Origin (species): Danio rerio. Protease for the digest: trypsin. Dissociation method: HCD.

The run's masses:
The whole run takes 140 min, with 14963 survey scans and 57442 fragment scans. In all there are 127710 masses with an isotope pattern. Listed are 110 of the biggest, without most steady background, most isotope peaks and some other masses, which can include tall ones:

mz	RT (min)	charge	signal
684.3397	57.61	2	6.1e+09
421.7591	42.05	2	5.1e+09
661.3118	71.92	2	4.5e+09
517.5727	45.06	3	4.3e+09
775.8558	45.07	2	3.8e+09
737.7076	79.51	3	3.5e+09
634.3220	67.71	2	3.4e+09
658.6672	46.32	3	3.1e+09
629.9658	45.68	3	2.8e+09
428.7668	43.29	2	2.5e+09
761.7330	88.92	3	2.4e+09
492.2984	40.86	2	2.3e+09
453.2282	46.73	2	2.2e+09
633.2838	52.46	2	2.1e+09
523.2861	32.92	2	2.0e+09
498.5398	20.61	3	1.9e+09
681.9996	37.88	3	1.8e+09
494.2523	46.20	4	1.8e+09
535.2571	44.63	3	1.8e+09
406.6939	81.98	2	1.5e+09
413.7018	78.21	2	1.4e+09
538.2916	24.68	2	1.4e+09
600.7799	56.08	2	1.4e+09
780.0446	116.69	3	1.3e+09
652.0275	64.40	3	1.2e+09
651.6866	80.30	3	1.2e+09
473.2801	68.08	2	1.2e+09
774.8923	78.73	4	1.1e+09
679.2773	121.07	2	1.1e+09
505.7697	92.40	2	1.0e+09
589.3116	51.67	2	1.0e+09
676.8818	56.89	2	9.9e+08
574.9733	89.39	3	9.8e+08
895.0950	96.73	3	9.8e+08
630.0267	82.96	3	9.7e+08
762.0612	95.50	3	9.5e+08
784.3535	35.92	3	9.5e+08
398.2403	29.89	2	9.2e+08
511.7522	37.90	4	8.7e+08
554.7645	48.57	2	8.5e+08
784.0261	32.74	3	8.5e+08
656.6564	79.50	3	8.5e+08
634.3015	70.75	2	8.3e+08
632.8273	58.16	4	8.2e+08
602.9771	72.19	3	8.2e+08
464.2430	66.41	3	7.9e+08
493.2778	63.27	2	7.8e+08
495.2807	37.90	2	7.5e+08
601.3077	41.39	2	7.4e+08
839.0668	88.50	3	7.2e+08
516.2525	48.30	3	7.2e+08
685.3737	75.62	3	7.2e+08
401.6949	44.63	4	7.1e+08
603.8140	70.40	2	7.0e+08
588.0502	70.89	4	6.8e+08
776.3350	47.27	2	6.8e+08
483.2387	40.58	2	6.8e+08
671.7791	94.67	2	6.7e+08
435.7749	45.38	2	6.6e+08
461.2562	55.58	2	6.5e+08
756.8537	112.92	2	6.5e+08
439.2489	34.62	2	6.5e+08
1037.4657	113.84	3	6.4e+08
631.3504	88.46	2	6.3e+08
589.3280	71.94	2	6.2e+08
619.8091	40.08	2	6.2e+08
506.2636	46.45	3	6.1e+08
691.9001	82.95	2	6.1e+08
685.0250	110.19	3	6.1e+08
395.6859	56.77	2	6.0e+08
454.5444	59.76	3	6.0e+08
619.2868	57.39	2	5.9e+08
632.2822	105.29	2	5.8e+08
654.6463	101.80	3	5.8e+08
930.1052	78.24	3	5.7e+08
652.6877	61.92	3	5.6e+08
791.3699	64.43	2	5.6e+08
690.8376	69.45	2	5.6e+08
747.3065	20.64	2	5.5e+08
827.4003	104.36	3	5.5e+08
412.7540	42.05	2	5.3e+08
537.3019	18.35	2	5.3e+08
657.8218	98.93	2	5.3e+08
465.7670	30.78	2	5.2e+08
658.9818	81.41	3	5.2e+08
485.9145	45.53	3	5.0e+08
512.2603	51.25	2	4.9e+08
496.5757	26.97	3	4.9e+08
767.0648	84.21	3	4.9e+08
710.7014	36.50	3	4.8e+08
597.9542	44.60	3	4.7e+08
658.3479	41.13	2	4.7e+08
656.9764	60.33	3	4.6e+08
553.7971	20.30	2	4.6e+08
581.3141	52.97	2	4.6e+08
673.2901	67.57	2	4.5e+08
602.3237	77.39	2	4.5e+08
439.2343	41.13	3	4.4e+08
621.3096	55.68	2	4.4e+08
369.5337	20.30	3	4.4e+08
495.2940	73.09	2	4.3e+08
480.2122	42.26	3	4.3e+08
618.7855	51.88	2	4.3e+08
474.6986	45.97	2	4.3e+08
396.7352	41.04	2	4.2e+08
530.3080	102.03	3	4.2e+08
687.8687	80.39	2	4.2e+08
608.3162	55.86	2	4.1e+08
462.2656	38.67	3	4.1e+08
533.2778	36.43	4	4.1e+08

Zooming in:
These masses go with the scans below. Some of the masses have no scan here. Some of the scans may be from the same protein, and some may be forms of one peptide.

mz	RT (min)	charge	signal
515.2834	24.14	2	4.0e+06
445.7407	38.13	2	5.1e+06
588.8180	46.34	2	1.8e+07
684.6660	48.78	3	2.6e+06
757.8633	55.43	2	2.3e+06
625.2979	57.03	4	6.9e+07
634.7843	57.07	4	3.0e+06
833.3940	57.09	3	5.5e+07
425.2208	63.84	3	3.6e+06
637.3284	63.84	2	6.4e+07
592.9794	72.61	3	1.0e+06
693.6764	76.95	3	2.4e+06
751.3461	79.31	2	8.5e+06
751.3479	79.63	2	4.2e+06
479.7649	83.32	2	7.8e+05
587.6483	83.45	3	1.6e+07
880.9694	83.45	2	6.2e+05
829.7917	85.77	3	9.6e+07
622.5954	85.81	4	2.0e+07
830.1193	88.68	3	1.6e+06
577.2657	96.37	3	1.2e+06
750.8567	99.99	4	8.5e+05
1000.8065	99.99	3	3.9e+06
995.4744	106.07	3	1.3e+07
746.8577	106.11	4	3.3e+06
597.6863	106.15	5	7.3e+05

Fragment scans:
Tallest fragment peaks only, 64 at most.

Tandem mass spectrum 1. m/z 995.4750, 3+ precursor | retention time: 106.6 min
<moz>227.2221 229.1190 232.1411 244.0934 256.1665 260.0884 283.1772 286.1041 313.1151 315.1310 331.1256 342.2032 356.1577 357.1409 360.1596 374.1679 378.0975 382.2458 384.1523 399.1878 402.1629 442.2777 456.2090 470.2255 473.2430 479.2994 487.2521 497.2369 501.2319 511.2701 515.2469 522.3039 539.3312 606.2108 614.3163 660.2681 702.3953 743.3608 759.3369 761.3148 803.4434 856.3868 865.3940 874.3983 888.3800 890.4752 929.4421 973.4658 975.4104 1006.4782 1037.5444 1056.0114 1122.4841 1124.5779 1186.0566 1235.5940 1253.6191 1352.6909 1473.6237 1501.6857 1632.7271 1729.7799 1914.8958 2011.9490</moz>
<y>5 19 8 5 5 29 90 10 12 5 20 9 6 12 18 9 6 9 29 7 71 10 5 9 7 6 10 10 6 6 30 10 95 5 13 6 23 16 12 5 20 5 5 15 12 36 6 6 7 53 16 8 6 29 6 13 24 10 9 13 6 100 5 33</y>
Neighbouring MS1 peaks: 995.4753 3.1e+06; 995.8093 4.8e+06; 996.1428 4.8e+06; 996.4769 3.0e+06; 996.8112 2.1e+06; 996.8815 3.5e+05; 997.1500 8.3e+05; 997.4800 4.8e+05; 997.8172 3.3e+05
Sequence: SGDAAIVEMVPGKPMC[+45.9877]VESFSTYPPLGR
Reliability: 90%
Other contenders: none close
Peaks accounted for: int. VE = 229.1190, y2 = 232.1411, int. GDA = 244.0934, int. AAI = 256.1665, b3 = 260.0884, int. PGK = 283.1772, b4-H2O = 313.1151, int. GDAA = 315.1310, b4 = 331.1256, int. IVE = 342.2032, int. VEM = 360.1596, a5 = 374.1679, int. PMC[+45.9877] = 378.0975, int. VPGK = 382.2458, b5-H2O = 384.1523, b5 = 402.1629, y4 = 442.2777, int. IVEM = 473.2430, a6 = 487.2521, b6-H2O = 497.2369, int. PGKPM = 511.2701, b6 = 515.2469, y5-NH3 = 522.3039, y5 = 539.3312, int. PMC[+45.9877]VE = 606.2108, b7 = 614.3163, int. PGKPMC[+45.9877] = 660.2681, y6 = 702.3953, b8 = 743.3608, y7 = 803.4434, b9-H2O = 856.3868, y15++ = 865.3940, b9 = 874.3983, y8 = 890.4752, y16++ = 929.4421, b10 = 973.4658, y18++ = 1006.4782, y9 = 1037.5444, y19++ = 1056.0114, y10 = 1124.5779, y21++ = 1186.0566, y22++ = 1235.5940, y11 = 1253.6191, b14 = 1352.6909, y13 = 1501.6857, b16 = 1632.7271, y15 = 1729.7799, y17 = 1914.8958, y18 = 2011.9490

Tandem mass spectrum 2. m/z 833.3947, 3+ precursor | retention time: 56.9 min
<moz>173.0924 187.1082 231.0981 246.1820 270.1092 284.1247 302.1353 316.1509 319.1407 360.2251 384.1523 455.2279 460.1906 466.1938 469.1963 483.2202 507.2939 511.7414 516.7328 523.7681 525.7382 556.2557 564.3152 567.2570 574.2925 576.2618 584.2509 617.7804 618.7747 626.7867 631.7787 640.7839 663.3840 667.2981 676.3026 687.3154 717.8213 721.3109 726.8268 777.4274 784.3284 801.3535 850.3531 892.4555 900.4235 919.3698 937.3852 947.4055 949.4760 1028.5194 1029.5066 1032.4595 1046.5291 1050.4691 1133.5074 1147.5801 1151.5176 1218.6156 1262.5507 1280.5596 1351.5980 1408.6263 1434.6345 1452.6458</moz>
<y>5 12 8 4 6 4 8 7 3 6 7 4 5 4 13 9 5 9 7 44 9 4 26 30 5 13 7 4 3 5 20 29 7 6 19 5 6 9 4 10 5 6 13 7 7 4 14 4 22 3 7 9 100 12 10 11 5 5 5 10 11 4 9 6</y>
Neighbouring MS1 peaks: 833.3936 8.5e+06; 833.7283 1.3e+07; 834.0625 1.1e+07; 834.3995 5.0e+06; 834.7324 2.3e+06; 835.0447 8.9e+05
Sequence: SVEMHHESLTEATPGDNVGFNVK
Reliability: 99%
Other contenders: none close
Peaks accounted for: int. AT = 173.0924, b2 = 187.1082, int. TE = 231.0981, y2 = 246.1820, int. PGD = 270.1092, int. TEA-H2O = 284.1247, int. TEA = 302.1353, b3 = 316.1509, int. GFN = 319.1407, y3 = 360.2251, int. PGDN = 384.1523, b8-H2O++ = 460.1906, b8++ = 469.1963, int. PGDNV = 483.2202, y4 = 507.2939, b9-H2O++ = 516.7328, y10++ = 523.7681, b9++ = 525.7382, a5 = 556.2557, y5 = 564.3152, b10-H2O++ = 567.2570, y11++ = 574.2925, b10++ = 576.2618, b5 = 584.2509, b11-H2O++ = 631.7787, b11++ = 640.7839, y6 = 663.3840, b12-H2O++ = 667.2981, b12++ = 676.3026, b13-H2O++ = 717.8213, b6 = 721.3109, b13++ = 726.8268, y7 = 777.4274, b7 = 850.3531, y8 = 892.4555, b8-H2O = 919.3698, b8 = 937.3852, y9 = 949.4760, y10-H2O = 1028.5194, y10-NH3 = 1029.5066, b9-H2O = 1032.4595, y10 = 1046.5291, b9 = 1050.4691, b10-H2O = 1133.5074, y11 = 1147.5801, b10 = 1151.5176, y12 = 1218.6156, b11-H2O = 1262.5507, b11 = 1280.5596, b12 = 1351.5980, b13-H2O = 1434.6345, b13 = 1452.6458

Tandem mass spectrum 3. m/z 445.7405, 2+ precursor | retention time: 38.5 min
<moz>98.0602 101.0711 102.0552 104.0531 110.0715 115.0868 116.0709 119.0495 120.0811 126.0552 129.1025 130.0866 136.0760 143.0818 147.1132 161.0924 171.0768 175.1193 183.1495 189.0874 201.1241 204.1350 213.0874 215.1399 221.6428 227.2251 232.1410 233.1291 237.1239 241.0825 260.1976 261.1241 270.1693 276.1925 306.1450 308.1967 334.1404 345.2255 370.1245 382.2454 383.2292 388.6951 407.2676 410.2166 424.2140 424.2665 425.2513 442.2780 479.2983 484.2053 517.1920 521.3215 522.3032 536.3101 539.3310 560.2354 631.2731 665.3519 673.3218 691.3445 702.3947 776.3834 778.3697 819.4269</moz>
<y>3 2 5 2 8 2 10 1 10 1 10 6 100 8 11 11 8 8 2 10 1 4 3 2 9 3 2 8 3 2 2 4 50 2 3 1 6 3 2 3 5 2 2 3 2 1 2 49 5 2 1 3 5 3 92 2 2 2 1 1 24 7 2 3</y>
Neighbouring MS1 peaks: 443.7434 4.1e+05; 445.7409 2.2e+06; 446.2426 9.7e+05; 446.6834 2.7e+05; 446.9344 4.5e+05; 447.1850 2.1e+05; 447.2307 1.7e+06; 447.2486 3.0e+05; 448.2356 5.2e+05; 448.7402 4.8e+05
Relative to scan 1, the neutral mass is about 2093.94 Da lighter. The peaks in common include that scan's y2, y4, y5 and y6.
Sequence: STYPPLGR
Reliability: 99%
Other contenders: none close
Peaks accounted for: immonium Y = 136.0760, a2 = 161.0924, b2-H2O = 171.0768, y1 = 175.1193, b2 = 189.0874, y4++ = 221.6428, y2 = 232.1410, int. YP-CO = 233.1291, int. YP = 261.1241, y5++ = 270.1693, int. PPL = 308.1967, b3-H2O = 334.1404, y3 = 345.2255, y4-H2O = 424.2665, y4-NH3 = 425.2513, y4 = 442.2780, y5-NH3 = 522.3032, y5 = 539.3310, y6 = 702.3947

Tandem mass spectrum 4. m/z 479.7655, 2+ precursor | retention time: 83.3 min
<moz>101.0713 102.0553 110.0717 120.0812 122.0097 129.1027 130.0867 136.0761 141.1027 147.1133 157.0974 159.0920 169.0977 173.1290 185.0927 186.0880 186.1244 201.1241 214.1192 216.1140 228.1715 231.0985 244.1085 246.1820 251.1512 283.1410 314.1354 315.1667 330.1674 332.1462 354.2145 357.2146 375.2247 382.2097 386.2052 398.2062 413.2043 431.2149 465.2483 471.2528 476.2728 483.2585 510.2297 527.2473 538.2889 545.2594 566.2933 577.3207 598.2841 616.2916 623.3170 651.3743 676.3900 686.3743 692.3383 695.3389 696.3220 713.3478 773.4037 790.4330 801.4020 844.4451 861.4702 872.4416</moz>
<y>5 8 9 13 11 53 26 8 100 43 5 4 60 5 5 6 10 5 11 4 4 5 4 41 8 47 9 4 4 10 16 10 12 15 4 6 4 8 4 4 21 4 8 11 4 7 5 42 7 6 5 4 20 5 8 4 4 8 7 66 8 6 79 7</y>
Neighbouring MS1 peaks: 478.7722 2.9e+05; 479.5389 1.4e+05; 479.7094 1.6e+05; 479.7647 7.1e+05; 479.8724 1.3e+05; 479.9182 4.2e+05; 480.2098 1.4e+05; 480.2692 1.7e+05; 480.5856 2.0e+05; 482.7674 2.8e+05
Sequence: PANVTTEVK
Reliability: 99%
Other contenders: none close
Peaks accounted for: immonium E = 102.0553, y1-H2O = 129.1027, y1-NH3 = 130.0867, a2 = 141.1027, y1 = 147.1133, b2 = 169.0977, int. VT-CO = 173.1290, int. AN = 186.0880, int. NV-CO = 186.1244, int. VT = 201.1241, int. NV = 214.1192, y2-H2O = 228.1715, int. TE = 231.0985, y2 = 246.1820, b3 = 283.1410, int. TTE-H2O = 314.1354, int. NVT = 315.1667, int. TEV = 330.1674, int. TTE = 332.1462, a4 = 354.2145, y3-H2O = 357.2146, y3 = 375.2247, b4 = 382.2097, int. ANVT = 386.2052, int. VTTE = 431.2149, b5-H2O = 465.2483, precursor-NH3++ = 471.2528, y4 = 476.2728, b5 = 483.2585, b6-H2O = 566.2933, y5 = 577.3207, y6 = 676.3900, b7-H2O = 695.3389, b7-NH3 = 696.3220, b7 = 713.3478, y7-NH3 = 773.4037, y7 = 790.4330, y8-NH3 = 844.4451, y8 = 861.4702

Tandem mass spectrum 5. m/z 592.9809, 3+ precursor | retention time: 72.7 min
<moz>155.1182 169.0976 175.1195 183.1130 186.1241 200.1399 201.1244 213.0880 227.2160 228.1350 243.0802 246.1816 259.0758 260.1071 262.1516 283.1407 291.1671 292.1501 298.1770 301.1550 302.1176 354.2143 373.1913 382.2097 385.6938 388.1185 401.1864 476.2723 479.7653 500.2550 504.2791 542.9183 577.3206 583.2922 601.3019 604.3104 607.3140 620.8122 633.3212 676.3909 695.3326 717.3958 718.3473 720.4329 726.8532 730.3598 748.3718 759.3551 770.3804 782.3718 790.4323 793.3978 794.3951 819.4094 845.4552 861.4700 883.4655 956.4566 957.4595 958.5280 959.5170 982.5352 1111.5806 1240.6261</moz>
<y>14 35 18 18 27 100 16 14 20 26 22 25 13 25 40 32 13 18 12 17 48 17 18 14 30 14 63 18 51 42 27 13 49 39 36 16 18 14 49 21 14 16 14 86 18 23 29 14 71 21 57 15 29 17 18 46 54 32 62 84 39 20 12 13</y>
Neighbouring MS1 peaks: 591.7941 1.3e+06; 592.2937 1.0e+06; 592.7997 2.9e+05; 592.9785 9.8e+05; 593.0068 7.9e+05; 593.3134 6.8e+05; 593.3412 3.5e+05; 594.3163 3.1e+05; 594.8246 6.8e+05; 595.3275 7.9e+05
Compared with scan 4, the neutral mass is about 818.40 Da heavier. The peaks in common include scan 4's y2, y4, y5, y6, y7 and y8.
Sequence: P(+15.99)GMVVTFAPANVTTEVK
Reliability: 65%
Other contenders: PGM(+15.99)VVTFAPANVTTEVK (35%)
Peaks accounted for, assuming the first: y2 = 246.1816, int. PAN = 283.1407, b3 = 302.1176, a4 = 373.1913, int. PANV = 382.2097, b4 = 401.1864, y4 = 476.2723, y9++ = 479.7653, b5 = 500.2550, y5 = 577.3206, b6-H2O = 583.2922, b6 = 601.3019, y6 = 676.3909, b7-H2O = 730.3598, b7 = 748.3718, y7 = 790.4323, b8 = 819.4094, y8 = 861.4700, y9 = 958.5280

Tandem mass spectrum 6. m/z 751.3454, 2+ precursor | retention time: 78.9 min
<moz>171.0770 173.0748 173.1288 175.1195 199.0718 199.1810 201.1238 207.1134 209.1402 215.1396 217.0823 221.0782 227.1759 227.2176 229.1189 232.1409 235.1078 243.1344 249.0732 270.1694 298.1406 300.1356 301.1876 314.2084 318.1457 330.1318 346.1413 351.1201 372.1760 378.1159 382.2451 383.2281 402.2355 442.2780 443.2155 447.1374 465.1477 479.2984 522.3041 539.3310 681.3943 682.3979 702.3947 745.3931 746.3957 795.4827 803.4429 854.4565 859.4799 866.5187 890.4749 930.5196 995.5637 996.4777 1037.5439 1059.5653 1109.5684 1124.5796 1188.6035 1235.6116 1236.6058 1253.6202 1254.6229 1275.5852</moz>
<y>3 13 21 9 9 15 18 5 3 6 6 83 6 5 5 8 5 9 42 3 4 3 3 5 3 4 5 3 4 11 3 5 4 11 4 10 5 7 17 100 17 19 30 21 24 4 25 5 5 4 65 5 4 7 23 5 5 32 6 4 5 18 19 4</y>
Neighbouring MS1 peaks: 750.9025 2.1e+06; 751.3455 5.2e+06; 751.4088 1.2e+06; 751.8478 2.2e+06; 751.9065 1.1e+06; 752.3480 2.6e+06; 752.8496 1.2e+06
Against scan 1, the neutral mass is about 1482.73 Da lighter. Recurring here: scan 1's y4, y5, y6, y7, y8, y9, y10 and y11.
Sequence: C[+45.9877]VESFSTYPPLGR
Reliability: 90%
Other contenders: none close
Peaks accounted for: y1 = 175.1195, int. ES-H2O = 199.0718, int. VE-CO = 201.1238, int. SF-CO = 207.1134, int. ES = 217.0823, a2 = 221.0782, int. VE = 229.1189, y2 = 232.1409, int. SF = 235.1078, b2 = 249.0732, b3 = 378.1159, y4 = 442.2780, b4-H2O = 447.1374, b4 = 465.1477, y5-NH3 = 522.3041, y5 = 539.3310, y6 = 702.3947, y7 = 803.4429, y8 = 890.4749, y9 = 1037.5439, y10 = 1124.5796, y11-H2O = 1235.6116, y11-H2O M+1 = 1236.6058, y11 = 1253.6202, y11 M+1 = 1254.6229

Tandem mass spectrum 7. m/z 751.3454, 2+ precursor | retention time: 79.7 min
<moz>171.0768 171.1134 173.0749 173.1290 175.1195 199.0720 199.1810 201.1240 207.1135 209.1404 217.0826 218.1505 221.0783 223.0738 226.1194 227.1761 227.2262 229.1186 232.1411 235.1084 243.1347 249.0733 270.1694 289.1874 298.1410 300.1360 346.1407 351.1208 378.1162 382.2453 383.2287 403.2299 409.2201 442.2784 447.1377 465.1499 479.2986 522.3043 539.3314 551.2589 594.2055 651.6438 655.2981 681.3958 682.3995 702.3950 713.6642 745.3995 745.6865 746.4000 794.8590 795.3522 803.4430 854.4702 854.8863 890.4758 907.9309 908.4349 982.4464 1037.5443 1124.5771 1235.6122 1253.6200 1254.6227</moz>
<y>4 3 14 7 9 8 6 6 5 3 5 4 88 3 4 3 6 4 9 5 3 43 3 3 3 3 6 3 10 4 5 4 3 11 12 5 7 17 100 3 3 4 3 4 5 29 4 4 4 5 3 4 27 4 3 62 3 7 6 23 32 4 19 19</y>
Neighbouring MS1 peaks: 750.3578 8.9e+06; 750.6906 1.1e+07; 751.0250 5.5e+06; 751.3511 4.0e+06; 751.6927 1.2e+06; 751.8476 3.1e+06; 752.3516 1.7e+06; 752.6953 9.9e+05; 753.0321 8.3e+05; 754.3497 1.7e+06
Same precursor as scan 6. Recurring here: scan 6's y4, y5, y6, y7, y8, y9, y10 and y11.
Sequence: C[+45.9877]VESFSTYPPLGR
Reliability: 90%
Other contenders: none close
Peaks accounted for: int. LG = 171.1134, y1 = 175.1195, int. ES-H2O = 199.0720, int. VE-CO = 201.1240, int. SF-CO = 207.1135, int. ES = 217.0826, a2 = 221.0783, int. VE = 229.1186, y2 = 232.1411, int. SF = 235.1084, b2 = 249.0733, b3 = 378.1162, y4 = 442.2784, b4-H2O = 447.1377, b4 = 465.1499, y5-NH3 = 522.3043, y5 = 539.3314, b5-H2O = 594.2055, y6 = 702.3950, y7 = 803.4430, y8 = 890.4758, y9 = 1037.5443, y10 = 1124.5771, y11-H2O = 1235.6122, y11 = 1253.6200, y11 M+1 = 1254.6227

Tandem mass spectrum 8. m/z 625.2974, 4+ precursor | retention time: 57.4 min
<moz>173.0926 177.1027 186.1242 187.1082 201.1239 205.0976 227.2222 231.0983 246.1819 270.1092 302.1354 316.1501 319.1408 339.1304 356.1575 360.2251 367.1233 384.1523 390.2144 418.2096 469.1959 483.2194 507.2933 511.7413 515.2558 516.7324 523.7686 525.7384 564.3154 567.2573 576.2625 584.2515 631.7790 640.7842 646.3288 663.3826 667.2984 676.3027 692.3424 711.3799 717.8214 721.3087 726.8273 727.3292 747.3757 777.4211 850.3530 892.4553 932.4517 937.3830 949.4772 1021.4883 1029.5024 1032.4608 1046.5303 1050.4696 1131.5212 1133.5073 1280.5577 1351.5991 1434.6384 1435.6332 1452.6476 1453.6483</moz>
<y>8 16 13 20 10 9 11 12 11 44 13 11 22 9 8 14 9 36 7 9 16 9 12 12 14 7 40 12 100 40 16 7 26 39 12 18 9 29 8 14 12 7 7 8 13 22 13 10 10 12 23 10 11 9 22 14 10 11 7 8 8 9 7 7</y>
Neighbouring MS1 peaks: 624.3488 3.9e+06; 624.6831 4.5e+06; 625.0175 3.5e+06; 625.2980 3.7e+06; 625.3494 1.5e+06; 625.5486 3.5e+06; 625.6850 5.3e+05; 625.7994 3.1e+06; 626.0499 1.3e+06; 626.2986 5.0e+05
The same neutral mass as scan 2, in a different charge state and at about the same time. The peaks in common include scan 2's y4, y5, y6, y7, y8, y9, y10 and y10++.
Sequence: SVEMHHESLTEATPGDNVGFNVK
Reliability: 99%
Other contenders: none close
Peaks accounted for: int. AT = 173.0926, int. GF-CO = 177.1027, b2 = 187.1082, int. SL = 201.1239, int. GF = 205.0976, int. TE = 231.0983, y2 = 246.1819, int. PGD = 270.1092, int. TEA = 302.1354, b3 = 316.1501, int. GFN = 319.1408, y3 = 360.2251, int. PGDN = 384.1523, int. NVGF = 418.2096, b8++ = 469.1959, int. PGDNV = 483.2194, y4 = 507.2933, y10-NH3++ = 515.2558, b9-H2O++ = 516.7324, y10++ = 523.7686, b9++ = 525.7384, y5 = 564.3154, b10-H2O++ = 567.2573, b10++ = 576.2625, b5 = 584.2515, b11-H2O++ = 631.7790, b11++ = 640.7842, y6 = 663.3826, b12-H2O++ = 667.2984, b12++ = 676.3027, b13-H2O++ = 717.8214, b6 = 721.3087, b13++ = 726.8273, b13++ M+1 = 727.3292, y7 = 777.4211, b7 = 850.3530, y8 = 892.4553, y9-NH3 = 932.4517, b8 = 937.3830, y9 = 949.4772, y10-NH3 = 1029.5024, b9-H2O = 1032.4608, y10 = 1046.5303, b9 = 1050.4696, b10-H2O = 1133.5073, b11 = 1280.5577, b12 = 1351.5991, b13-H2O = 1434.6384, b13-H2O M+1 = 1435.6332, b13 = 1452.6476, b13 M+1 = 1453.6483

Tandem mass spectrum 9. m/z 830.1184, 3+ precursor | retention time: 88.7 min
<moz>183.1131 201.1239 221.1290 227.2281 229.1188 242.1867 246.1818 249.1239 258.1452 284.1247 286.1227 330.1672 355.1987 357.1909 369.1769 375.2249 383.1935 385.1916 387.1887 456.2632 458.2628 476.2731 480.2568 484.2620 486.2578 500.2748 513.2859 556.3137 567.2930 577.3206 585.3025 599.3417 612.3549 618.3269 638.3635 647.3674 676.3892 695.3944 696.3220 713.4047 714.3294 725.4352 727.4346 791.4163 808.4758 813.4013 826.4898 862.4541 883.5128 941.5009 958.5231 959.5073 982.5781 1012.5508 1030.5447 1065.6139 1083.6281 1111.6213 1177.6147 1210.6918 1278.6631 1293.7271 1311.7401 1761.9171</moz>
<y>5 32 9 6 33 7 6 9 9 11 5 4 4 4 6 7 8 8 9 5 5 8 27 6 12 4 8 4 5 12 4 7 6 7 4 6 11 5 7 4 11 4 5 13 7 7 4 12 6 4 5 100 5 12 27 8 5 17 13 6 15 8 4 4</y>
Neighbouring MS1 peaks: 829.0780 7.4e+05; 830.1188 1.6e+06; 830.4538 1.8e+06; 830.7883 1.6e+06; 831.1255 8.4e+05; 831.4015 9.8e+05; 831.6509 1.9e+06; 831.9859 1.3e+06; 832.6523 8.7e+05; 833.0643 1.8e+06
Compared with scan 4, the neutral mass is about 1529.82 Da heavier. Shared peaks include that scan's y2, y3, y4, y5 and y6.
Sequence: VETGVLKPGMVVTFAPAN(+0.98)VTTEVK
Reliability: 99%
Other contenders: none close
Peaks accounted for: a2 = 201.1239, int. TF-CO = 221.1290, b2 = 229.1188, int. LK = 242.1867, y2 = 246.1818, int. TF = 249.1239, int. TGV = 258.1452, int. PAN(+0.98) = 284.1247, int. PGM = 286.1227, b3 = 330.1672, b4-H2O = 369.1769, y3 = 375.2249, int. PAN(+0.98)V = 383.1935, int. PGMV = 385.1916, b4 = 387.1887, y4-H2O = 458.2628, y4 = 476.2731, y9++ = 480.2568, int. PGMVV = 484.2620, b5 = 486.2578, b11++ = 556.3137, y5 = 577.3206, b6 = 599.3417, b13-H2O++ = 647.3674, y6 = 676.3892, b7 = 727.4346, y7 = 791.4163, y8 = 862.4541, y9-H2O = 941.5009, y9 = 959.5073, b10 = 1012.5508, y10 = 1030.5447, a11 = 1083.6281, b11 = 1111.6213, y11 = 1177.6147, b12 = 1210.6918, y12 = 1278.6631, b13-H2O = 1293.7271, b13 = 1311.7401, y17 = 1761.9171

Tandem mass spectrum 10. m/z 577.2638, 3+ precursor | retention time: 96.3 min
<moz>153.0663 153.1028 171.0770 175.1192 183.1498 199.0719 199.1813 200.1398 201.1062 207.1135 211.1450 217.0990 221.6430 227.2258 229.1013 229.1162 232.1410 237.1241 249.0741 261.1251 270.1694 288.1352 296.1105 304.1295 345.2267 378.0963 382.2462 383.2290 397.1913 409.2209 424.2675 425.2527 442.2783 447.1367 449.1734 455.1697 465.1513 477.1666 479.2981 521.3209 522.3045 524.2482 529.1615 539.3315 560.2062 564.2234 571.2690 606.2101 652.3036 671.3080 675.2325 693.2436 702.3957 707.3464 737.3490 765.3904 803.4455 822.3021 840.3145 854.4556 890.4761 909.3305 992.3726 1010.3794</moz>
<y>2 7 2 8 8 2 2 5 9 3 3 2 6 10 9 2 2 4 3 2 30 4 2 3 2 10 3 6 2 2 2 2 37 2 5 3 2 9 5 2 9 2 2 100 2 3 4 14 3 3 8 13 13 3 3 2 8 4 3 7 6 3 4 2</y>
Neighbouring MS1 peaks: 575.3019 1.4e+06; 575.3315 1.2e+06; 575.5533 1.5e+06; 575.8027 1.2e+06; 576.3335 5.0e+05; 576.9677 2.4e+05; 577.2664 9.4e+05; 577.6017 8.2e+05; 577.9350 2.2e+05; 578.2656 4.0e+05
Relative to scan 6, the neutral mass is about 228.09 Da heavier. The peaks in common include that scan's y1, y2, y4, y5, y6, y7 and y8. Shifted by that mass: scan 6's b2 to 477.1666 (b4 here), b3 to 606.2101 (b5 here), b4 to 693.2436 (b6 here).
Sequence: PMC[+45.9877]VESFSTYPPLGR
Reliability: 90%
Other contenders: none close
Peaks accounted for: y1 = 175.1192, int. PL-CO = 183.1498, a2 = 201.1062, int. PL = 211.1450, y4++ = 221.6430, b2 = 229.1013, y2 = 232.1410, int. C[+45.9877]V = 249.0741, int. YP = 261.1251, y5++ = 270.1694, y3 = 345.2267, b3 = 378.0963, y4-H2O = 424.2675, y4-NH3 = 425.2527, y4 = 442.2783, a4 = 449.1734, int. C[+45.9877]VES = 465.1513, b4 = 477.1666, y5-NH3 = 522.3045, y5 = 539.3315, b5 = 606.2101, b6-H2O = 675.2325, b6 = 693.2436, y6 = 702.3957, y7 = 803.4455, b7-H2O = 822.3021, b7 = 840.3145, y8 = 890.4761, b8-H2O = 909.3305, b9-H2O = 1010.3794

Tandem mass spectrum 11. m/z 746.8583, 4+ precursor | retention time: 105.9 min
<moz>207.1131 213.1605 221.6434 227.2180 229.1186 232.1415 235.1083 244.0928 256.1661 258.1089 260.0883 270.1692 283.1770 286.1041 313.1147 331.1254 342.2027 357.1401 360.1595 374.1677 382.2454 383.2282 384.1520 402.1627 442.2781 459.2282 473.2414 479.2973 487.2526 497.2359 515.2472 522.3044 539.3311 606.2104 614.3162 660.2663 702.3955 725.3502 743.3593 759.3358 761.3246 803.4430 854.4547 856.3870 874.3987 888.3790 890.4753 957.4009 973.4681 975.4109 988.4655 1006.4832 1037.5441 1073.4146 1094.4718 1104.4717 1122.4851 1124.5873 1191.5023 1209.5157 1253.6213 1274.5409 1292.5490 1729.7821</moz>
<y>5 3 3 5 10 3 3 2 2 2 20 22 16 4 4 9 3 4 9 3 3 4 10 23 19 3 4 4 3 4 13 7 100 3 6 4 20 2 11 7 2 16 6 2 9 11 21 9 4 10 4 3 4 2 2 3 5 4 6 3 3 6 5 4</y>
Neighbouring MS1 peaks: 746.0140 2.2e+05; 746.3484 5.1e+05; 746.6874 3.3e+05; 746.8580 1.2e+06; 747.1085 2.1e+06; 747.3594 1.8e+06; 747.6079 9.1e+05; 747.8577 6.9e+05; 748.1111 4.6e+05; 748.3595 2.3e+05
The same neutral mass as scan 1, at another charge. Shared peaks include scan 1's y5, y6, y7, y8, y9, y11, y15 and y18++.
Sequence: SGDAAIVEMVPGKPMC[+45.9877]VESFSTYPPLGR
Reliability: 90%
Other contenders: none close
Peaks accounted for: int. SF-CO = 207.1131, int. IV = 213.1605, y4++ = 221.6434, int. VE = 229.1186, y2 = 232.1415, int. SF = 235.1083, int. GDA = 244.0928, int. AAI = 256.1661, int. DAA = 258.1089, b3 = 260.0883, y5++ = 270.1692, int. PGK = 283.1770, b4-H2O = 313.1147, b4 = 331.1254, int. IVE = 342.2027, int. VEM = 360.1595, a5 = 374.1677, int. VPGK = 382.2454, b5-H2O = 384.1520, b5 = 402.1627, y4 = 442.2781, int. VEMV = 459.2282, int. IVEM = 473.2414, a6 = 487.2526, b6-H2O = 497.2359, b6 = 515.2472, y5-NH3 = 522.3044, y5 = 539.3311, int. PMC[+45.9877]VE = 606.2104, b7 = 614.3162, int. PGKPMC[+45.9877] = 660.2663, y6 = 702.3955, b8-H2O = 725.3502, b8 = 743.3593, y7 = 803.4430, b9-H2O = 856.3870, b9 = 874.3987, y8 = 890.4753, b10 = 973.4681, y18++ = 1006.4832, y9 = 1037.5441, y11 = 1253.6213, y15 = 1729.7821

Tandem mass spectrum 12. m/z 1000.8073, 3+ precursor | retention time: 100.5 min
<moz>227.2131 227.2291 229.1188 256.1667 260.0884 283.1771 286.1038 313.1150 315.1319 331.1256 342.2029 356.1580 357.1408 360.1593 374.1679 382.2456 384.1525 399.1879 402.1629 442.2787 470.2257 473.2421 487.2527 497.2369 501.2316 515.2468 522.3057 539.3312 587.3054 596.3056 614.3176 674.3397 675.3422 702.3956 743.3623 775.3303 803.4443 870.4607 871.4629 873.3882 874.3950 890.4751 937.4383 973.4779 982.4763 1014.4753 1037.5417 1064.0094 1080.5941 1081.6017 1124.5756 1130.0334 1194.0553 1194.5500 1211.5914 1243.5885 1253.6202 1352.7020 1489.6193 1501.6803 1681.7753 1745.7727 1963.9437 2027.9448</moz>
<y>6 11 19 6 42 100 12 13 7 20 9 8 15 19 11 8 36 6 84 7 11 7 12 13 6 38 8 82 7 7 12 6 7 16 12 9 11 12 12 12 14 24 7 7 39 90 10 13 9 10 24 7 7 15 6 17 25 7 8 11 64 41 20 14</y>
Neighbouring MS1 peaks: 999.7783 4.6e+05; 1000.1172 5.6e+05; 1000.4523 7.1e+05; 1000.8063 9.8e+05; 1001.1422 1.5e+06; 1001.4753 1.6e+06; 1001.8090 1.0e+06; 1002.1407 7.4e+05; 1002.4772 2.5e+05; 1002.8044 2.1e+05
Against scan 11, the neutral mass is about 16.00 Da heavier. Recurring here: scan 11's b9, y4, y5, y6, y7, y8, y9 and y11. Moved by the same mass, divided by the ion's charge: scan 11's y15 to 1745.7727, y18++ to 1014.4753.
Sequence: SGDAAIVEMVPGKPM[+15.9949]C[+45.9877]VESFSTYPPLGR
Reliability: 90%
Other contenders: none close
Peaks accounted for: int. VE = 229.1188, int. AAI = 256.1667, b3 = 260.0884, int. PGK = 283.1771, b4-H2O = 313.1150, int. GDAA = 315.1319, b4 = 331.1256, int. IVE = 342.2029, int. VEM = 360.1593, a5 = 374.1679, int. VPGK = 382.2456, b5-H2O = 384.1525, b5 = 402.1629, y4 = 442.2787, int. IVEM = 473.2421, a6 = 487.2527, b6-H2O = 497.2369, b6 = 515.2468, y5-NH3 = 522.3057, y5 = 539.3312, b7-H2O = 596.3056, b7 = 614.3176, y6 = 702.3956, b8 = 743.3623, y7 = 803.4443, y15++ = 873.3882, b9 = 874.3950, y8 = 890.4751, y16++ = 937.4383, y18-CH4SO++ = 982.4763, y18++ = 1014.4753, y9 = 1037.5417, y19++ = 1064.0094, y10 = 1124.5756, y21++ = 1194.0553, y21++ M+1 = 1194.5500, y22-CH4SO++ = 1211.5914, y22++ = 1243.5885, y11 = 1253.6202, b14 = 1352.7020, y13 = 1501.6803, y15-CH4SO = 1681.7753, y15 = 1745.7727, y18-CH4SO = 1963.9437, y18 = 2027.9448

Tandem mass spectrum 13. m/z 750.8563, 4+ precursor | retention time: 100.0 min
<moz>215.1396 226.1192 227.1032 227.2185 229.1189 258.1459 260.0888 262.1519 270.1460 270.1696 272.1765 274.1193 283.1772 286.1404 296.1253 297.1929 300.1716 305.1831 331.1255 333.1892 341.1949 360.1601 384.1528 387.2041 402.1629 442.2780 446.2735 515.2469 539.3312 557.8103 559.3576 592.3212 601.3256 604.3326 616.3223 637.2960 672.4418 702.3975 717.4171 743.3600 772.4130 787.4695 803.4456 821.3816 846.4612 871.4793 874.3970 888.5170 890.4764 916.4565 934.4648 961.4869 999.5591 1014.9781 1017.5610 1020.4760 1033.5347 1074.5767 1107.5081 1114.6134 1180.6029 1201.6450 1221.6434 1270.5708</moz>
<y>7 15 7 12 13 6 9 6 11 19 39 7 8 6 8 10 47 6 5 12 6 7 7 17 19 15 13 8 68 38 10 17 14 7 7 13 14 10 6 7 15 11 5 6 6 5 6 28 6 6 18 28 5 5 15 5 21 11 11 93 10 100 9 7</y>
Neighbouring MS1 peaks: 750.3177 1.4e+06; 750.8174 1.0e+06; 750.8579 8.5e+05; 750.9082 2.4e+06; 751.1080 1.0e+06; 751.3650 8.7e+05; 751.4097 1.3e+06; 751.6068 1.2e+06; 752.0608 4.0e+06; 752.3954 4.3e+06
The same neutral mass as scan 12, in a different charge state. The peaks in common include scan 12's b6, b8, b9, y4, y5, y6, y7 and y8.
Sequence: SGDAAIVEMVPGKPM[+15.9949]C[+45.9877]VESFSTYPPLGR
Reliability: 65%
Other contenders: SGDAAIVEM[+15.9949]VPGKPMC[+45.9877]VESFSTYPPLGR (20%)
Peaks accounted for, assuming the first: b3 = 260.0888, y5++ = 270.1696, b4 = 331.1255, b5-H2O = 384.1528, b5 = 402.1629, y4 = 442.2780, b6 = 515.2469, y5 = 539.3312, y6 = 702.3975, b8 = 743.3600, y7 = 803.4456, b9 = 874.3970, y8 = 890.4764

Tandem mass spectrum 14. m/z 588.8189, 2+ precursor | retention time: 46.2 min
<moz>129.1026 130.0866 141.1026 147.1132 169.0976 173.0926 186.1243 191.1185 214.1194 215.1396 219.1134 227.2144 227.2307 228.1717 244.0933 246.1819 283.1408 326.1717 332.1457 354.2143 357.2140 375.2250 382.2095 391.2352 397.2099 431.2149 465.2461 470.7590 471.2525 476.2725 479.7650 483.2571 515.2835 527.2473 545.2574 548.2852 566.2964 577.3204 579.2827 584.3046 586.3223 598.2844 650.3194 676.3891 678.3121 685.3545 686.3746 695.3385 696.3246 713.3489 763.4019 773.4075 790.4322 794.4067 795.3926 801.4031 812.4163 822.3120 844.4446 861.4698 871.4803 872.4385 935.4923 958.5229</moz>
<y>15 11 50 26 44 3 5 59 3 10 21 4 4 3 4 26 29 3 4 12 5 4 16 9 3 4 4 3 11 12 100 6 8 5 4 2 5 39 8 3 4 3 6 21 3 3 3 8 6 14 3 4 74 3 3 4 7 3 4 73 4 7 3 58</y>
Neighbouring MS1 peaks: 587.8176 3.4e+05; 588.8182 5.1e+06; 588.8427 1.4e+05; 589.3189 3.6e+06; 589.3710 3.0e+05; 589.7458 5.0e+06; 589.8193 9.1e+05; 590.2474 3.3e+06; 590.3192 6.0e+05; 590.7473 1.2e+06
Compared with scan 4, this peptide measures about 218.11 Da heavier. The peaks in common include scan 4's y1, y2, y3, y4, y5, y6, y7 and y8.
Sequence: FAPANVTTEVK
Reliability: 99%
Other contenders: none close
Peaks accounted for: y1-H2O = 129.1026, y1-NH3 = 130.0866, int. AP-CO = 141.1026, y1 = 147.1132, int. AP = 169.0976, int. NV-CO = 186.1243, a2 = 191.1185, int. NV = 214.1194, b2 = 219.1134, y2-H2O = 228.1717, y2 = 246.1819, int. PAN = 283.1408, int. TTE = 332.1457, y3-H2O = 357.2140, y3 = 375.2250, int. PANV = 382.2095, int. VTTE = 431.2149, y9-H2O++ = 470.7590, y9-NH3++ = 471.2525, y4 = 476.2725, y9++ = 479.7650, int. PANVT = 483.2571, y10++ = 515.2835, y5 = 577.3204, int. PANVTT = 584.3046, y6 = 676.3891, y7-NH3 = 773.4075, y7 = 790.4322, y8-NH3 = 844.4446, y8 = 861.4698, y9 = 958.5229

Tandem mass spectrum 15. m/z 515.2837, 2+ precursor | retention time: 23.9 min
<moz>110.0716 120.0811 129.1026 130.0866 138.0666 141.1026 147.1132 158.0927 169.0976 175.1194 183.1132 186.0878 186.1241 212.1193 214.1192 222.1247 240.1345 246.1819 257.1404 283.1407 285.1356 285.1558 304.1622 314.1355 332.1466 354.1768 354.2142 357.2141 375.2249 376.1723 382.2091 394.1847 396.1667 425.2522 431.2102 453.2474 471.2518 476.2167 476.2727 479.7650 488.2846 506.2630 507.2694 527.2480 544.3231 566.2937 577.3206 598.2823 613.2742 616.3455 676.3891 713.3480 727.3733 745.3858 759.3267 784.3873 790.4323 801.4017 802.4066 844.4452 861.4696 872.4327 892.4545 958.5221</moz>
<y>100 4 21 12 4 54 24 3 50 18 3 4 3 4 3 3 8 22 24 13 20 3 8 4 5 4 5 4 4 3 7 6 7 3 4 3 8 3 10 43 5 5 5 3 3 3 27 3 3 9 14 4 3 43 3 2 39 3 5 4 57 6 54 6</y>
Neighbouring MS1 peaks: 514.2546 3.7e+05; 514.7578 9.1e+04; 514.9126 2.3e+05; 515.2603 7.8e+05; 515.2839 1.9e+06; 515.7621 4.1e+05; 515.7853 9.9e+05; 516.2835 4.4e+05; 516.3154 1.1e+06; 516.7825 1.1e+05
Compared with scan 4, this peptide measures about 71.04 Da heavier. Recurring here: that scan's y1, y2, y3, y4, y5, y6, y7 and y8. Shifted by that mass: scan 4's b2 to 240.1345 (b3 here), b3 to 354.1768 (b4 here), b4 to 453.2474 (b5 here), b7 to 784.3873 (b8 here).
Sequence: APANVTTEVK
Reliability: 99%
Other contenders: none close
Peaks accounted for: y1-H2O = 129.1026, y1-NH3 = 130.0866, a2 = 141.1026, y1 = 147.1132, int. AN-CO = 158.0927, b2 = 169.0976, int. AN = 186.0878, int. NV-CO = 186.1241, int. NV = 214.1192, b3-H2O = 222.1247, b3 = 240.1345, y2 = 246.1819, int. PAN = 283.1407, int. ANV = 285.1558, int. TTE-H2O = 314.1355, int. TTE = 332.1466, b4 = 354.1768, y3-H2O = 357.2141, y3 = 375.2249, int. PANV = 382.2091, a5 = 425.2522, b5 = 453.2474, y9-NH3++ = 471.2518, y4 = 476.2727, y9++ = 479.7650, y5 = 577.3206, y6 = 676.3891, b8 = 784.3873, y7 = 790.4323, y8-NH3 = 844.4452, y8 = 861.4696, y9 = 958.5221

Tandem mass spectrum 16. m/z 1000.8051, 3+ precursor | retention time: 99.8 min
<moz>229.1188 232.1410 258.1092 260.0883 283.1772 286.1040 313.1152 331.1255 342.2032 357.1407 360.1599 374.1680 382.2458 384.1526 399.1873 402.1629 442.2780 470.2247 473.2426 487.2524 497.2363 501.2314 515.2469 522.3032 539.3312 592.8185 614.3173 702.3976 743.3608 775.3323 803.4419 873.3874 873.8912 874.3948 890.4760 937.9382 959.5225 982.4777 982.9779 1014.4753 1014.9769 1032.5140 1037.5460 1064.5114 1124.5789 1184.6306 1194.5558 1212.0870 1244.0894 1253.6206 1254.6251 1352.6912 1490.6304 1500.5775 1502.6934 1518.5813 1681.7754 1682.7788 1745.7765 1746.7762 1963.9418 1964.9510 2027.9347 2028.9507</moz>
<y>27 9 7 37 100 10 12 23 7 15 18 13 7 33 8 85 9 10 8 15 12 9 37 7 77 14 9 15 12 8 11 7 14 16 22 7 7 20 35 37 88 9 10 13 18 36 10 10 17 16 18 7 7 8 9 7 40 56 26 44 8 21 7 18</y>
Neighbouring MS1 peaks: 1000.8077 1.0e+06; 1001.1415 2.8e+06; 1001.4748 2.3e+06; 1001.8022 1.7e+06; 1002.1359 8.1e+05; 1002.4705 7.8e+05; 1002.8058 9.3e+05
Same precursor as scan 12. Recurring here: that scan's y8, y9, y10, y11, y15, y15++, y18 and y18++.
Sequence: SGDAAIVEMVPGKPM[+15.9949]C[+45.9877]VESFSTYPPLGR
Reliability: 90%
Other contenders: none close
Peaks accounted for: int. VE = 229.1188, y2 = 232.1410, int. DAA = 258.1092, b3 = 260.0883, int. PGK = 283.1772, b4-H2O = 313.1152, b4 = 331.1255, int. IVE = 342.2032, int. VEM = 360.1599, a5 = 374.1680, int. VPGK = 382.2458, b5-H2O = 384.1526, b5 = 402.1629, y4 = 442.2780, int. IVEM = 473.2426, a6 = 487.2524, b6-H2O = 497.2363, b6 = 515.2469, y5-NH3 = 522.3032, y5 = 539.3312, b7 = 614.3173, y6 = 702.3976, b8 = 743.3608, y7 = 803.4419, y15++ = 873.3874, y15++ M+1 = 873.8912, b9 = 874.3948, y8 = 890.4760, y18-CH4SO++ = 982.4777, y18-CH4SO++ M+1 = 982.9779, y18++ = 1014.4753, y18++ M+1 = 1014.9769, y9 = 1037.5460, y10 = 1124.5789, y11 = 1253.6206, y11 M+1 = 1254.6251, b14 = 1352.6912, y15-CH4SO = 1681.7754, y15-CH4SO M+1 = 1682.7788, y15 = 1745.7765, y15 M+1 = 1746.7762, y18-CH4SO = 1963.9418, y18 = 2027.9347

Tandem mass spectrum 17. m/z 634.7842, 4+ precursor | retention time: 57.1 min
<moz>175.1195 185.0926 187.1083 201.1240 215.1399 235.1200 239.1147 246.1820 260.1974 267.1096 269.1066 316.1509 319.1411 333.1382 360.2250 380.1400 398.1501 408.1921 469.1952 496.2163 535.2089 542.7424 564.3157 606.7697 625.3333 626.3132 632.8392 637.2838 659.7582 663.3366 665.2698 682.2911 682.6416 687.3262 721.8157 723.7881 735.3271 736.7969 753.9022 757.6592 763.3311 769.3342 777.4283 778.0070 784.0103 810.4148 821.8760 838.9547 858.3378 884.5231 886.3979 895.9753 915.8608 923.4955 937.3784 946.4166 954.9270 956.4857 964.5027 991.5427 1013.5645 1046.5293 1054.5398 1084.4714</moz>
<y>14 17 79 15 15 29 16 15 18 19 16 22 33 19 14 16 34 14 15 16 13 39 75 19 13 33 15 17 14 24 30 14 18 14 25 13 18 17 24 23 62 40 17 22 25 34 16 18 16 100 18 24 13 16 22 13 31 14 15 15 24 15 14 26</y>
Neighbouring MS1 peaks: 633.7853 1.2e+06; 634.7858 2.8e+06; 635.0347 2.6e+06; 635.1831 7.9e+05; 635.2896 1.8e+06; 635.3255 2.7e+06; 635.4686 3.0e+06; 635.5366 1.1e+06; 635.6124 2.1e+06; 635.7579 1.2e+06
Sequence: SVEMHHESLTEATPGDNVGFNVK, carrying a calcium ion in place of two protons (+37.947 Da) at an undetermined site
Reliability: 40%
Other contenders: anything else (60%)
Peaks accounted for: b2 = 187.1083, y2 = 246.1820, b3 = 316.1509, int. GFN = 319.1411, y3 = 360.2250, int. EMH-H2O = 380.1400, int. EMH = 398.1501, b8++ = 469.1952, int. EMHH = 535.2089, y5 = 564.3157, b11++ = 659.7582, b13-H2O++ = 736.7969, y7 = 777.4283, y21+++ = 784.0103, b8 = 937.3784, y10 = 1046.5293

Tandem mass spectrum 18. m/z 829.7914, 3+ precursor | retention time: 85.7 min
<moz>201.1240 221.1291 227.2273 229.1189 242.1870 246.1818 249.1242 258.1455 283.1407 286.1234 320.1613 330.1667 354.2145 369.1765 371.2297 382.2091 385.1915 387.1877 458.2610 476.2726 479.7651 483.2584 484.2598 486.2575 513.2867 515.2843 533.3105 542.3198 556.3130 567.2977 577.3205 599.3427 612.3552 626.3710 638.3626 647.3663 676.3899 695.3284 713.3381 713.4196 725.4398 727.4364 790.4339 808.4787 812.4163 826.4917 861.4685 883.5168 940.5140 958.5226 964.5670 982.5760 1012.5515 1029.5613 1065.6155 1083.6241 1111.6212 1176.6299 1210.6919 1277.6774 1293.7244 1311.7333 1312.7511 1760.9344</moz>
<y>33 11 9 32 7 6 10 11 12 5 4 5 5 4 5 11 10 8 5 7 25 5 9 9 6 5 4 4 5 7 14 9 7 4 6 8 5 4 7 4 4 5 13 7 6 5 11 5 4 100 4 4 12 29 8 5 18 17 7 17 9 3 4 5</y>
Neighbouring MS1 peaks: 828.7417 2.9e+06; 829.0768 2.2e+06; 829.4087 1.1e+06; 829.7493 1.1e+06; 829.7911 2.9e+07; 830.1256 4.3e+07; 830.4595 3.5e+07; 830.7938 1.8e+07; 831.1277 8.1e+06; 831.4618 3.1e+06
Relative to scan 9, the neutral mass is about 0.98 Da lighter. The peaks in common include that scan's b11, b11++, b12, b13, y2, y4, y5 and y6. Moved by the same mass, divided by the ion's charge: that scan's y7 to 790.4339, y8 to 861.4685, y9 to 958.5226, y9++ to 479.7651, y10 to 1029.5613.
Sequence: VETGVLKPGMVVTFAPANVTTEVK
Reliability: 99%
Other contenders: none close
Peaks accounted for: a2 = 201.1240, int. TF-CO = 221.1291, b2 = 229.1189, int. LK = 242.1870, y2 = 246.1818, int. TF = 249.1242, int. TGV = 258.1455, int. PAN = 283.1407, int. PGM = 286.1234, int. TFA = 320.1613, b3 = 330.1667, b4-H2O = 369.1765, int. TGVL = 371.2297, int. PANV = 382.2091, int. PGMV = 385.1915, b4 = 387.1877, y4-H2O = 458.2610, y4 = 476.2726, y9++ = 479.7651, int. PANVT = 483.2584, int. PGMVV = 484.2598, b5 = 486.2575, y10++ = 515.2843, b11++ = 556.3130, y5 = 577.3205, b6 = 599.3427, b13-H2O++ = 647.3663, y6 = 676.3899, b7 = 727.4364, y7 = 790.4339, y8 = 861.4685, y9-H2O = 940.5140, y9 = 958.5226, b10 = 1012.5515, y10 = 1029.5613, a11 = 1083.6241, b11 = 1111.6212, y11 = 1176.6299, b12 = 1210.6919, y12 = 1277.6774, b13-H2O = 1293.7244, b13 = 1311.7333, y17 = 1760.9344

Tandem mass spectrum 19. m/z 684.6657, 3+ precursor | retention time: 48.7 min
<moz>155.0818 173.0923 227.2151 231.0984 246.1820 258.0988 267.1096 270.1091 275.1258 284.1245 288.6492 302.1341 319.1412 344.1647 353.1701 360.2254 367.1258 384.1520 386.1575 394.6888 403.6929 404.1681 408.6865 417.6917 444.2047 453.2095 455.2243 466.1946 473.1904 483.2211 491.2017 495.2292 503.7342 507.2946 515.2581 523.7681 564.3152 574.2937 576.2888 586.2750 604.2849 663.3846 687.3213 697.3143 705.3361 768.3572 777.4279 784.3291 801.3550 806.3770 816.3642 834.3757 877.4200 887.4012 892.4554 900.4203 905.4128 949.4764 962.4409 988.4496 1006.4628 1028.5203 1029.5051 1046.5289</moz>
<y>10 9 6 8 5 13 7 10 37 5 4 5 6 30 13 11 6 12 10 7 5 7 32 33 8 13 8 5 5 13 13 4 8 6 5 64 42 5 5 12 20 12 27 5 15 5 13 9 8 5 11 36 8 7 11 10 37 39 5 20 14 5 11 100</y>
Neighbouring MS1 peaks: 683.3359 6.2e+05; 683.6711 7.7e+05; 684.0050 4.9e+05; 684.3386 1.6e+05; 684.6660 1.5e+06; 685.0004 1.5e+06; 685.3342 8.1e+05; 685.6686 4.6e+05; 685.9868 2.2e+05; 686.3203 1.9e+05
Compared with scan 8, the neutral mass is about 446.19 Da lighter. Shared peaks include that scan's y4, y5, y6, y7, y8, y9, y10 and y10++. Moved by the same mass, divided by the ion's charge: that scan's b6 to 275.1258 (b2 here), b7 to 404.1681 (b3 here), b8 to 491.2017 (b4 here), b9 to 604.2849 (b5 here), b10++ to 353.1701 (b6++ here).
Sequence: HHESLTEATPGDNVGFNVK
Reliability: 99%
Other contenders: none close
Peaks accounted for: int. PG = 155.0818, int. AT = 173.0923, int. TE = 231.0984, y2 = 246.1820, int. HE = 267.1096, int. PGD = 270.1091, b2 = 275.1258, int. TEA-H2O = 284.1245, int. TEA = 302.1341, int. GFN = 319.1412, b6-H2O++ = 344.1647, b6++ = 353.1701, y3 = 360.2254, int. PGDN = 384.1520, b3-H2O = 386.1575, b3 = 404.1681, b7-H2O++ = 408.6865, b7++ = 417.6917, b8-H2O++ = 444.2047, b8++ = 453.2095, b4-H2O = 473.1904, int. PGDNV = 483.2211, b4 = 491.2017, b9++ = 503.7342, y4 = 507.2946, y10-NH3++ = 515.2581, y10++ = 523.7681, y5 = 564.3152, y11++ = 574.2937, a5 = 576.2888, b5-H2O = 586.2750, b5 = 604.2849, y6 = 663.3846, b6-H2O = 687.3213, b6 = 705.3361, y7 = 777.4279, a7 = 806.3770, b7-H2O = 816.3642, b7 = 834.3757, a8 = 877.4200, b8-H2O = 887.4012, y8 = 892.4554, b8 = 905.4128, y9 = 949.4764, b9-H2O = 988.4496, b9 = 1006.4628, y10-H2O = 1028.5203, y10-NH3 = 1029.5051, y10 = 1046.5289

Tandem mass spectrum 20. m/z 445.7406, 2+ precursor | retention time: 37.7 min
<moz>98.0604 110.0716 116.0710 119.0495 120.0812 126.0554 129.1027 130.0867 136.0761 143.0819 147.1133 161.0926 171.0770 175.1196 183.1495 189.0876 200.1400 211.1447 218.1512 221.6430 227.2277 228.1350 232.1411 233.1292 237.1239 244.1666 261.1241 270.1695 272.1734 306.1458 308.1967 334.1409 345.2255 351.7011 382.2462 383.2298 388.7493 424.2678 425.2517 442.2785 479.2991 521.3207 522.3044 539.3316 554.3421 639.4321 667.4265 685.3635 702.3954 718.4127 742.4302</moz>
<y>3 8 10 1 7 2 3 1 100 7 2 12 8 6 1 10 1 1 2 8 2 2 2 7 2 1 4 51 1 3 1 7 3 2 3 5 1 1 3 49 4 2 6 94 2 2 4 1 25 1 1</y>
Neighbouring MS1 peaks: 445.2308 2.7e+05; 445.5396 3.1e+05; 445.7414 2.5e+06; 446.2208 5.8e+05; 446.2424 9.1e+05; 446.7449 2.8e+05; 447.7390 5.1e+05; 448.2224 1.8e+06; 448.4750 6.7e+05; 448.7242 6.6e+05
The same precursor as scan 3. Shared peaks include that scan's y1, y2, y3, y4, y4++, y5, y5++ and y6.
Sequence: STYPPLGR
Reliability: 99%
Other contenders: none close
Peaks accounted for: immonium Y = 136.0761, a2 = 161.0926, b2-H2O = 171.0770, y1 = 175.1196, int. PL-CO = 183.1495, b2 = 189.0876, int. PL = 211.1447, y4++ = 221.6430, y2 = 232.1411, int. YP-CO = 233.1292, int. YP = 261.1241, y5++ = 270.1695, int. PPL = 308.1967, b3-H2O = 334.1409, y3 = 345.2255, y6++ = 351.7011, y4-H2O = 424.2678, y4-NH3 = 425.2517, y4 = 442.2785, y5-NH3 = 522.3044, y5 = 539.3316, y6-NH3 = 685.3635, y6 = 702.3954

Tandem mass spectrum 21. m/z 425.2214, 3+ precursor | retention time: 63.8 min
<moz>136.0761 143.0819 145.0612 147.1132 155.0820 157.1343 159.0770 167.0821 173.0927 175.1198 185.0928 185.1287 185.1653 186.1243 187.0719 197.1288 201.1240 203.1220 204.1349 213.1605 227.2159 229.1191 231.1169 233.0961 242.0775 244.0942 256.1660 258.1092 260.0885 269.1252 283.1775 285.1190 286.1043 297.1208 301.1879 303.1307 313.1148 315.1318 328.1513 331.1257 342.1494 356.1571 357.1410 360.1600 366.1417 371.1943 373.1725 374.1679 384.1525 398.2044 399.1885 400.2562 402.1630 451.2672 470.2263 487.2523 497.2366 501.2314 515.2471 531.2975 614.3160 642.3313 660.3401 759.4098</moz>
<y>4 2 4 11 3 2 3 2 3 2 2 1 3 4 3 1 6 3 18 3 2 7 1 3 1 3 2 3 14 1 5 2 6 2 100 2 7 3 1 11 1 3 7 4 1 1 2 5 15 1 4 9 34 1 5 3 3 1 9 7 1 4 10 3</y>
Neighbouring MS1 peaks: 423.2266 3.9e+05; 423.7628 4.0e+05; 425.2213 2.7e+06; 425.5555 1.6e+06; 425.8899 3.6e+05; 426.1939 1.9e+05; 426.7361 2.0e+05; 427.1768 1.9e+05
Relative to scan 1, this peptide measures about 1710.76 Da lighter. Recurring here: scan 1's b3, b4, b5, b6 and b7. Moved by the same mass: that scan's y17 to 204.1349 (y2 here), y18 to 301.1879 (y3 here).
Sequence: SGDAAIVEMVPGK
Reliability: 98%
Other contenders: none close
Peaks accounted for: int. AA = 143.0819, b2 = 145.0612, y1 = 147.1132, int. PG = 155.0820, int. AI-CO = 157.1343, int. DA-CO = 159.0770, int. AI = 185.1287, int. IV-CO = 185.1653, y2-H2O = 186.1243, int. DA = 187.0719, int. VP = 197.1288, int. VE-CO = 201.1240, int. MV-CO = 203.1220, y2 = 204.1349, int. IV = 213.1605, int. VE = 229.1191, int. MV = 231.1169, b3-H2O = 242.0775, int. GDA = 244.0942, int. AAI = 256.1660, int. DAA = 258.1092, b3 = 260.0885, y3-H2O = 283.1775, y3 = 301.1879, a4 = 303.1307, b4-H2O = 313.1148, int. GDAA = 315.1318, b4 = 331.1257, int. VEM-H2O = 342.1494, int. VEM = 360.1600, int. DAAI = 371.1943, a5 = 374.1679, b5-H2O = 384.1525, y4 = 400.2562, b5 = 402.1630, a6 = 487.2523, b6-H2O = 497.2366, b6 = 515.2471, y5 = 531.2975, b7 = 614.3160, y6-H2O = 642.3313, y6 = 660.3401, y7 = 759.4098

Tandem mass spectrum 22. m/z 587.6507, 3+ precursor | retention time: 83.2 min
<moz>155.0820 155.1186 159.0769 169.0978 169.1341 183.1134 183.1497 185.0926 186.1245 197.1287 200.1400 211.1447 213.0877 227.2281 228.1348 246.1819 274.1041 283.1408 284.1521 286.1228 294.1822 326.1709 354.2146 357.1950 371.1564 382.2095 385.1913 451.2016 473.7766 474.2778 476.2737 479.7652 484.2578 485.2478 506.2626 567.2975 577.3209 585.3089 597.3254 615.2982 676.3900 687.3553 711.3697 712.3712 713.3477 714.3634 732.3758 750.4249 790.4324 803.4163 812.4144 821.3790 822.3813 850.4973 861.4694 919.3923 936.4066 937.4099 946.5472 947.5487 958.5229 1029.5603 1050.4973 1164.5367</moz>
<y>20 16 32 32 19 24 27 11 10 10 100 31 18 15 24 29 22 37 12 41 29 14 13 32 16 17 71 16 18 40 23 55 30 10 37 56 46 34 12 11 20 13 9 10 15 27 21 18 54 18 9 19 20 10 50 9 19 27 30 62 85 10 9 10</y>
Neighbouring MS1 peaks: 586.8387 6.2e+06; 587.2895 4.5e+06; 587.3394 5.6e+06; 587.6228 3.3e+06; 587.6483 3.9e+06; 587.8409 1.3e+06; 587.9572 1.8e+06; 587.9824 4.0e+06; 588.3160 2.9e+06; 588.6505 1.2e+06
Relative to scan 14, the neutral mass is about 584.31 Da heavier. The peaks in common include scan 14's y2, y4, y5, y6, y7, y8, y9 and y9++. Shifted by that mass: scan 14's b2 to 803.4163 (b8 here).
Sequence: PGMVVTFAPANVTTEVK
Reliability: 99%
Other contenders: none close
Peaks accounted for: b2 = 155.0820, int. AP = 169.0978, y2 = 246.1819, int. PAN = 283.1408, b3 = 286.1228, a4 = 357.1950, int. PANV = 382.2095, b4 = 385.1913, y4 = 476.2737, y9++ = 479.7652, b5 = 484.2578, b6-H2O = 567.2975, y5 = 577.3209, b6 = 585.3089, y6 = 676.3900, b7-H2O = 714.3634, b7 = 732.3758, y7 = 790.4324, b8 = 803.4163, y8 = 861.4694, y9 = 958.5229, y10 = 1029.5603

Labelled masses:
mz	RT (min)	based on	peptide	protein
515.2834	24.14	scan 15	APANVTTEVK	eef1a
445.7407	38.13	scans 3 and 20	STYPPLGR	eef1a
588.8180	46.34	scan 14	FAPANVTTEVK	eef1a
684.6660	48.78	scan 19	HHESLTEATPGDNVGFNVK	eef1a
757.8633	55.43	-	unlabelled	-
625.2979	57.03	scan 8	SVEMHHESLTEATPGDNVGFNVK	eef1a
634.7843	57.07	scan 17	SVEMHHESLTEATPGDNVGFNVK and a calcium ion in place of two protons (+37.947 Da), position not fixed by the fragments (only a guess)	eef1a, if the peptide is right
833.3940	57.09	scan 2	SVEMHHESLTEATPGDNVGFNVK	eef1a
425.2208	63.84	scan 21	SGDAAIVEMVPGK	eef1a
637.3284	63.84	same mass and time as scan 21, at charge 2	SGDAAIVEMVPGK	eef1a
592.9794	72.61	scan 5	P(+15.99)GMVVTFAPANVTTEVK (site uncertain)	eef1a
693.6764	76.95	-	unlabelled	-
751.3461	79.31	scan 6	C[+45.9877]VESFSTYPPLGR	eef1a
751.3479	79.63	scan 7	C[+45.9877]VESFSTYPPLGR	eef1a
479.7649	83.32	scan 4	PANVTTEVK	eef1a
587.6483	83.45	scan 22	PGMVVTFAPANVTTEVK	eef1a
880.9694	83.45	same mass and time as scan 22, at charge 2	PGMVVTFAPANVTTEVK	eef1a
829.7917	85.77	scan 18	VETGVLKPGMVVTFAPANVTTEVK	eef1a
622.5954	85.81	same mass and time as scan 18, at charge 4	VETGVLKPGMVVTFAPANVTTEVK	eef1a
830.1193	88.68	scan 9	VETGVLKPGMVVTFAPAN(+0.98)VTTEVK	eef1a
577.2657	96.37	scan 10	PMC[+45.9877]VESFSTYPPLGR	eef1a
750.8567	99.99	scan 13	SGDAAIVEMVPGKPM[+15.9949]C[+45.9877]VESFSTYPPLGR (site uncertain)	eef1a
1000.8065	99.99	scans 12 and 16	SGDAAIVEMVPGKPM[+15.9949]C[+45.9877]VESFSTYPPLGR	eef1a
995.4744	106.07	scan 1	SGDAAIVEMVPGKPMC[+45.9877]VESFSTYPPLGR	eef1a
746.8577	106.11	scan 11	SGDAAIVEMVPGKPMC[+45.9877]VESFSTYPPLGR	eef1a
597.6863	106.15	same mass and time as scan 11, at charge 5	SGDAAIVEMVPGKPMC[+45.9877]VESFSTYPPLGR	eef1a

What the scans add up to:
- Scans 1, 2, 3, 4, 5, 6, 7, 8, 9, 10, 11, 12, 13, 14, 15, 16, 18, 19, 20, 21 and 22: 12 peptides of Elongation factor 1-alpha (eef1a, Q92005). These scans cover residues 267-313 and 396-423 of its 462 residues. Scan 17 may belong here too.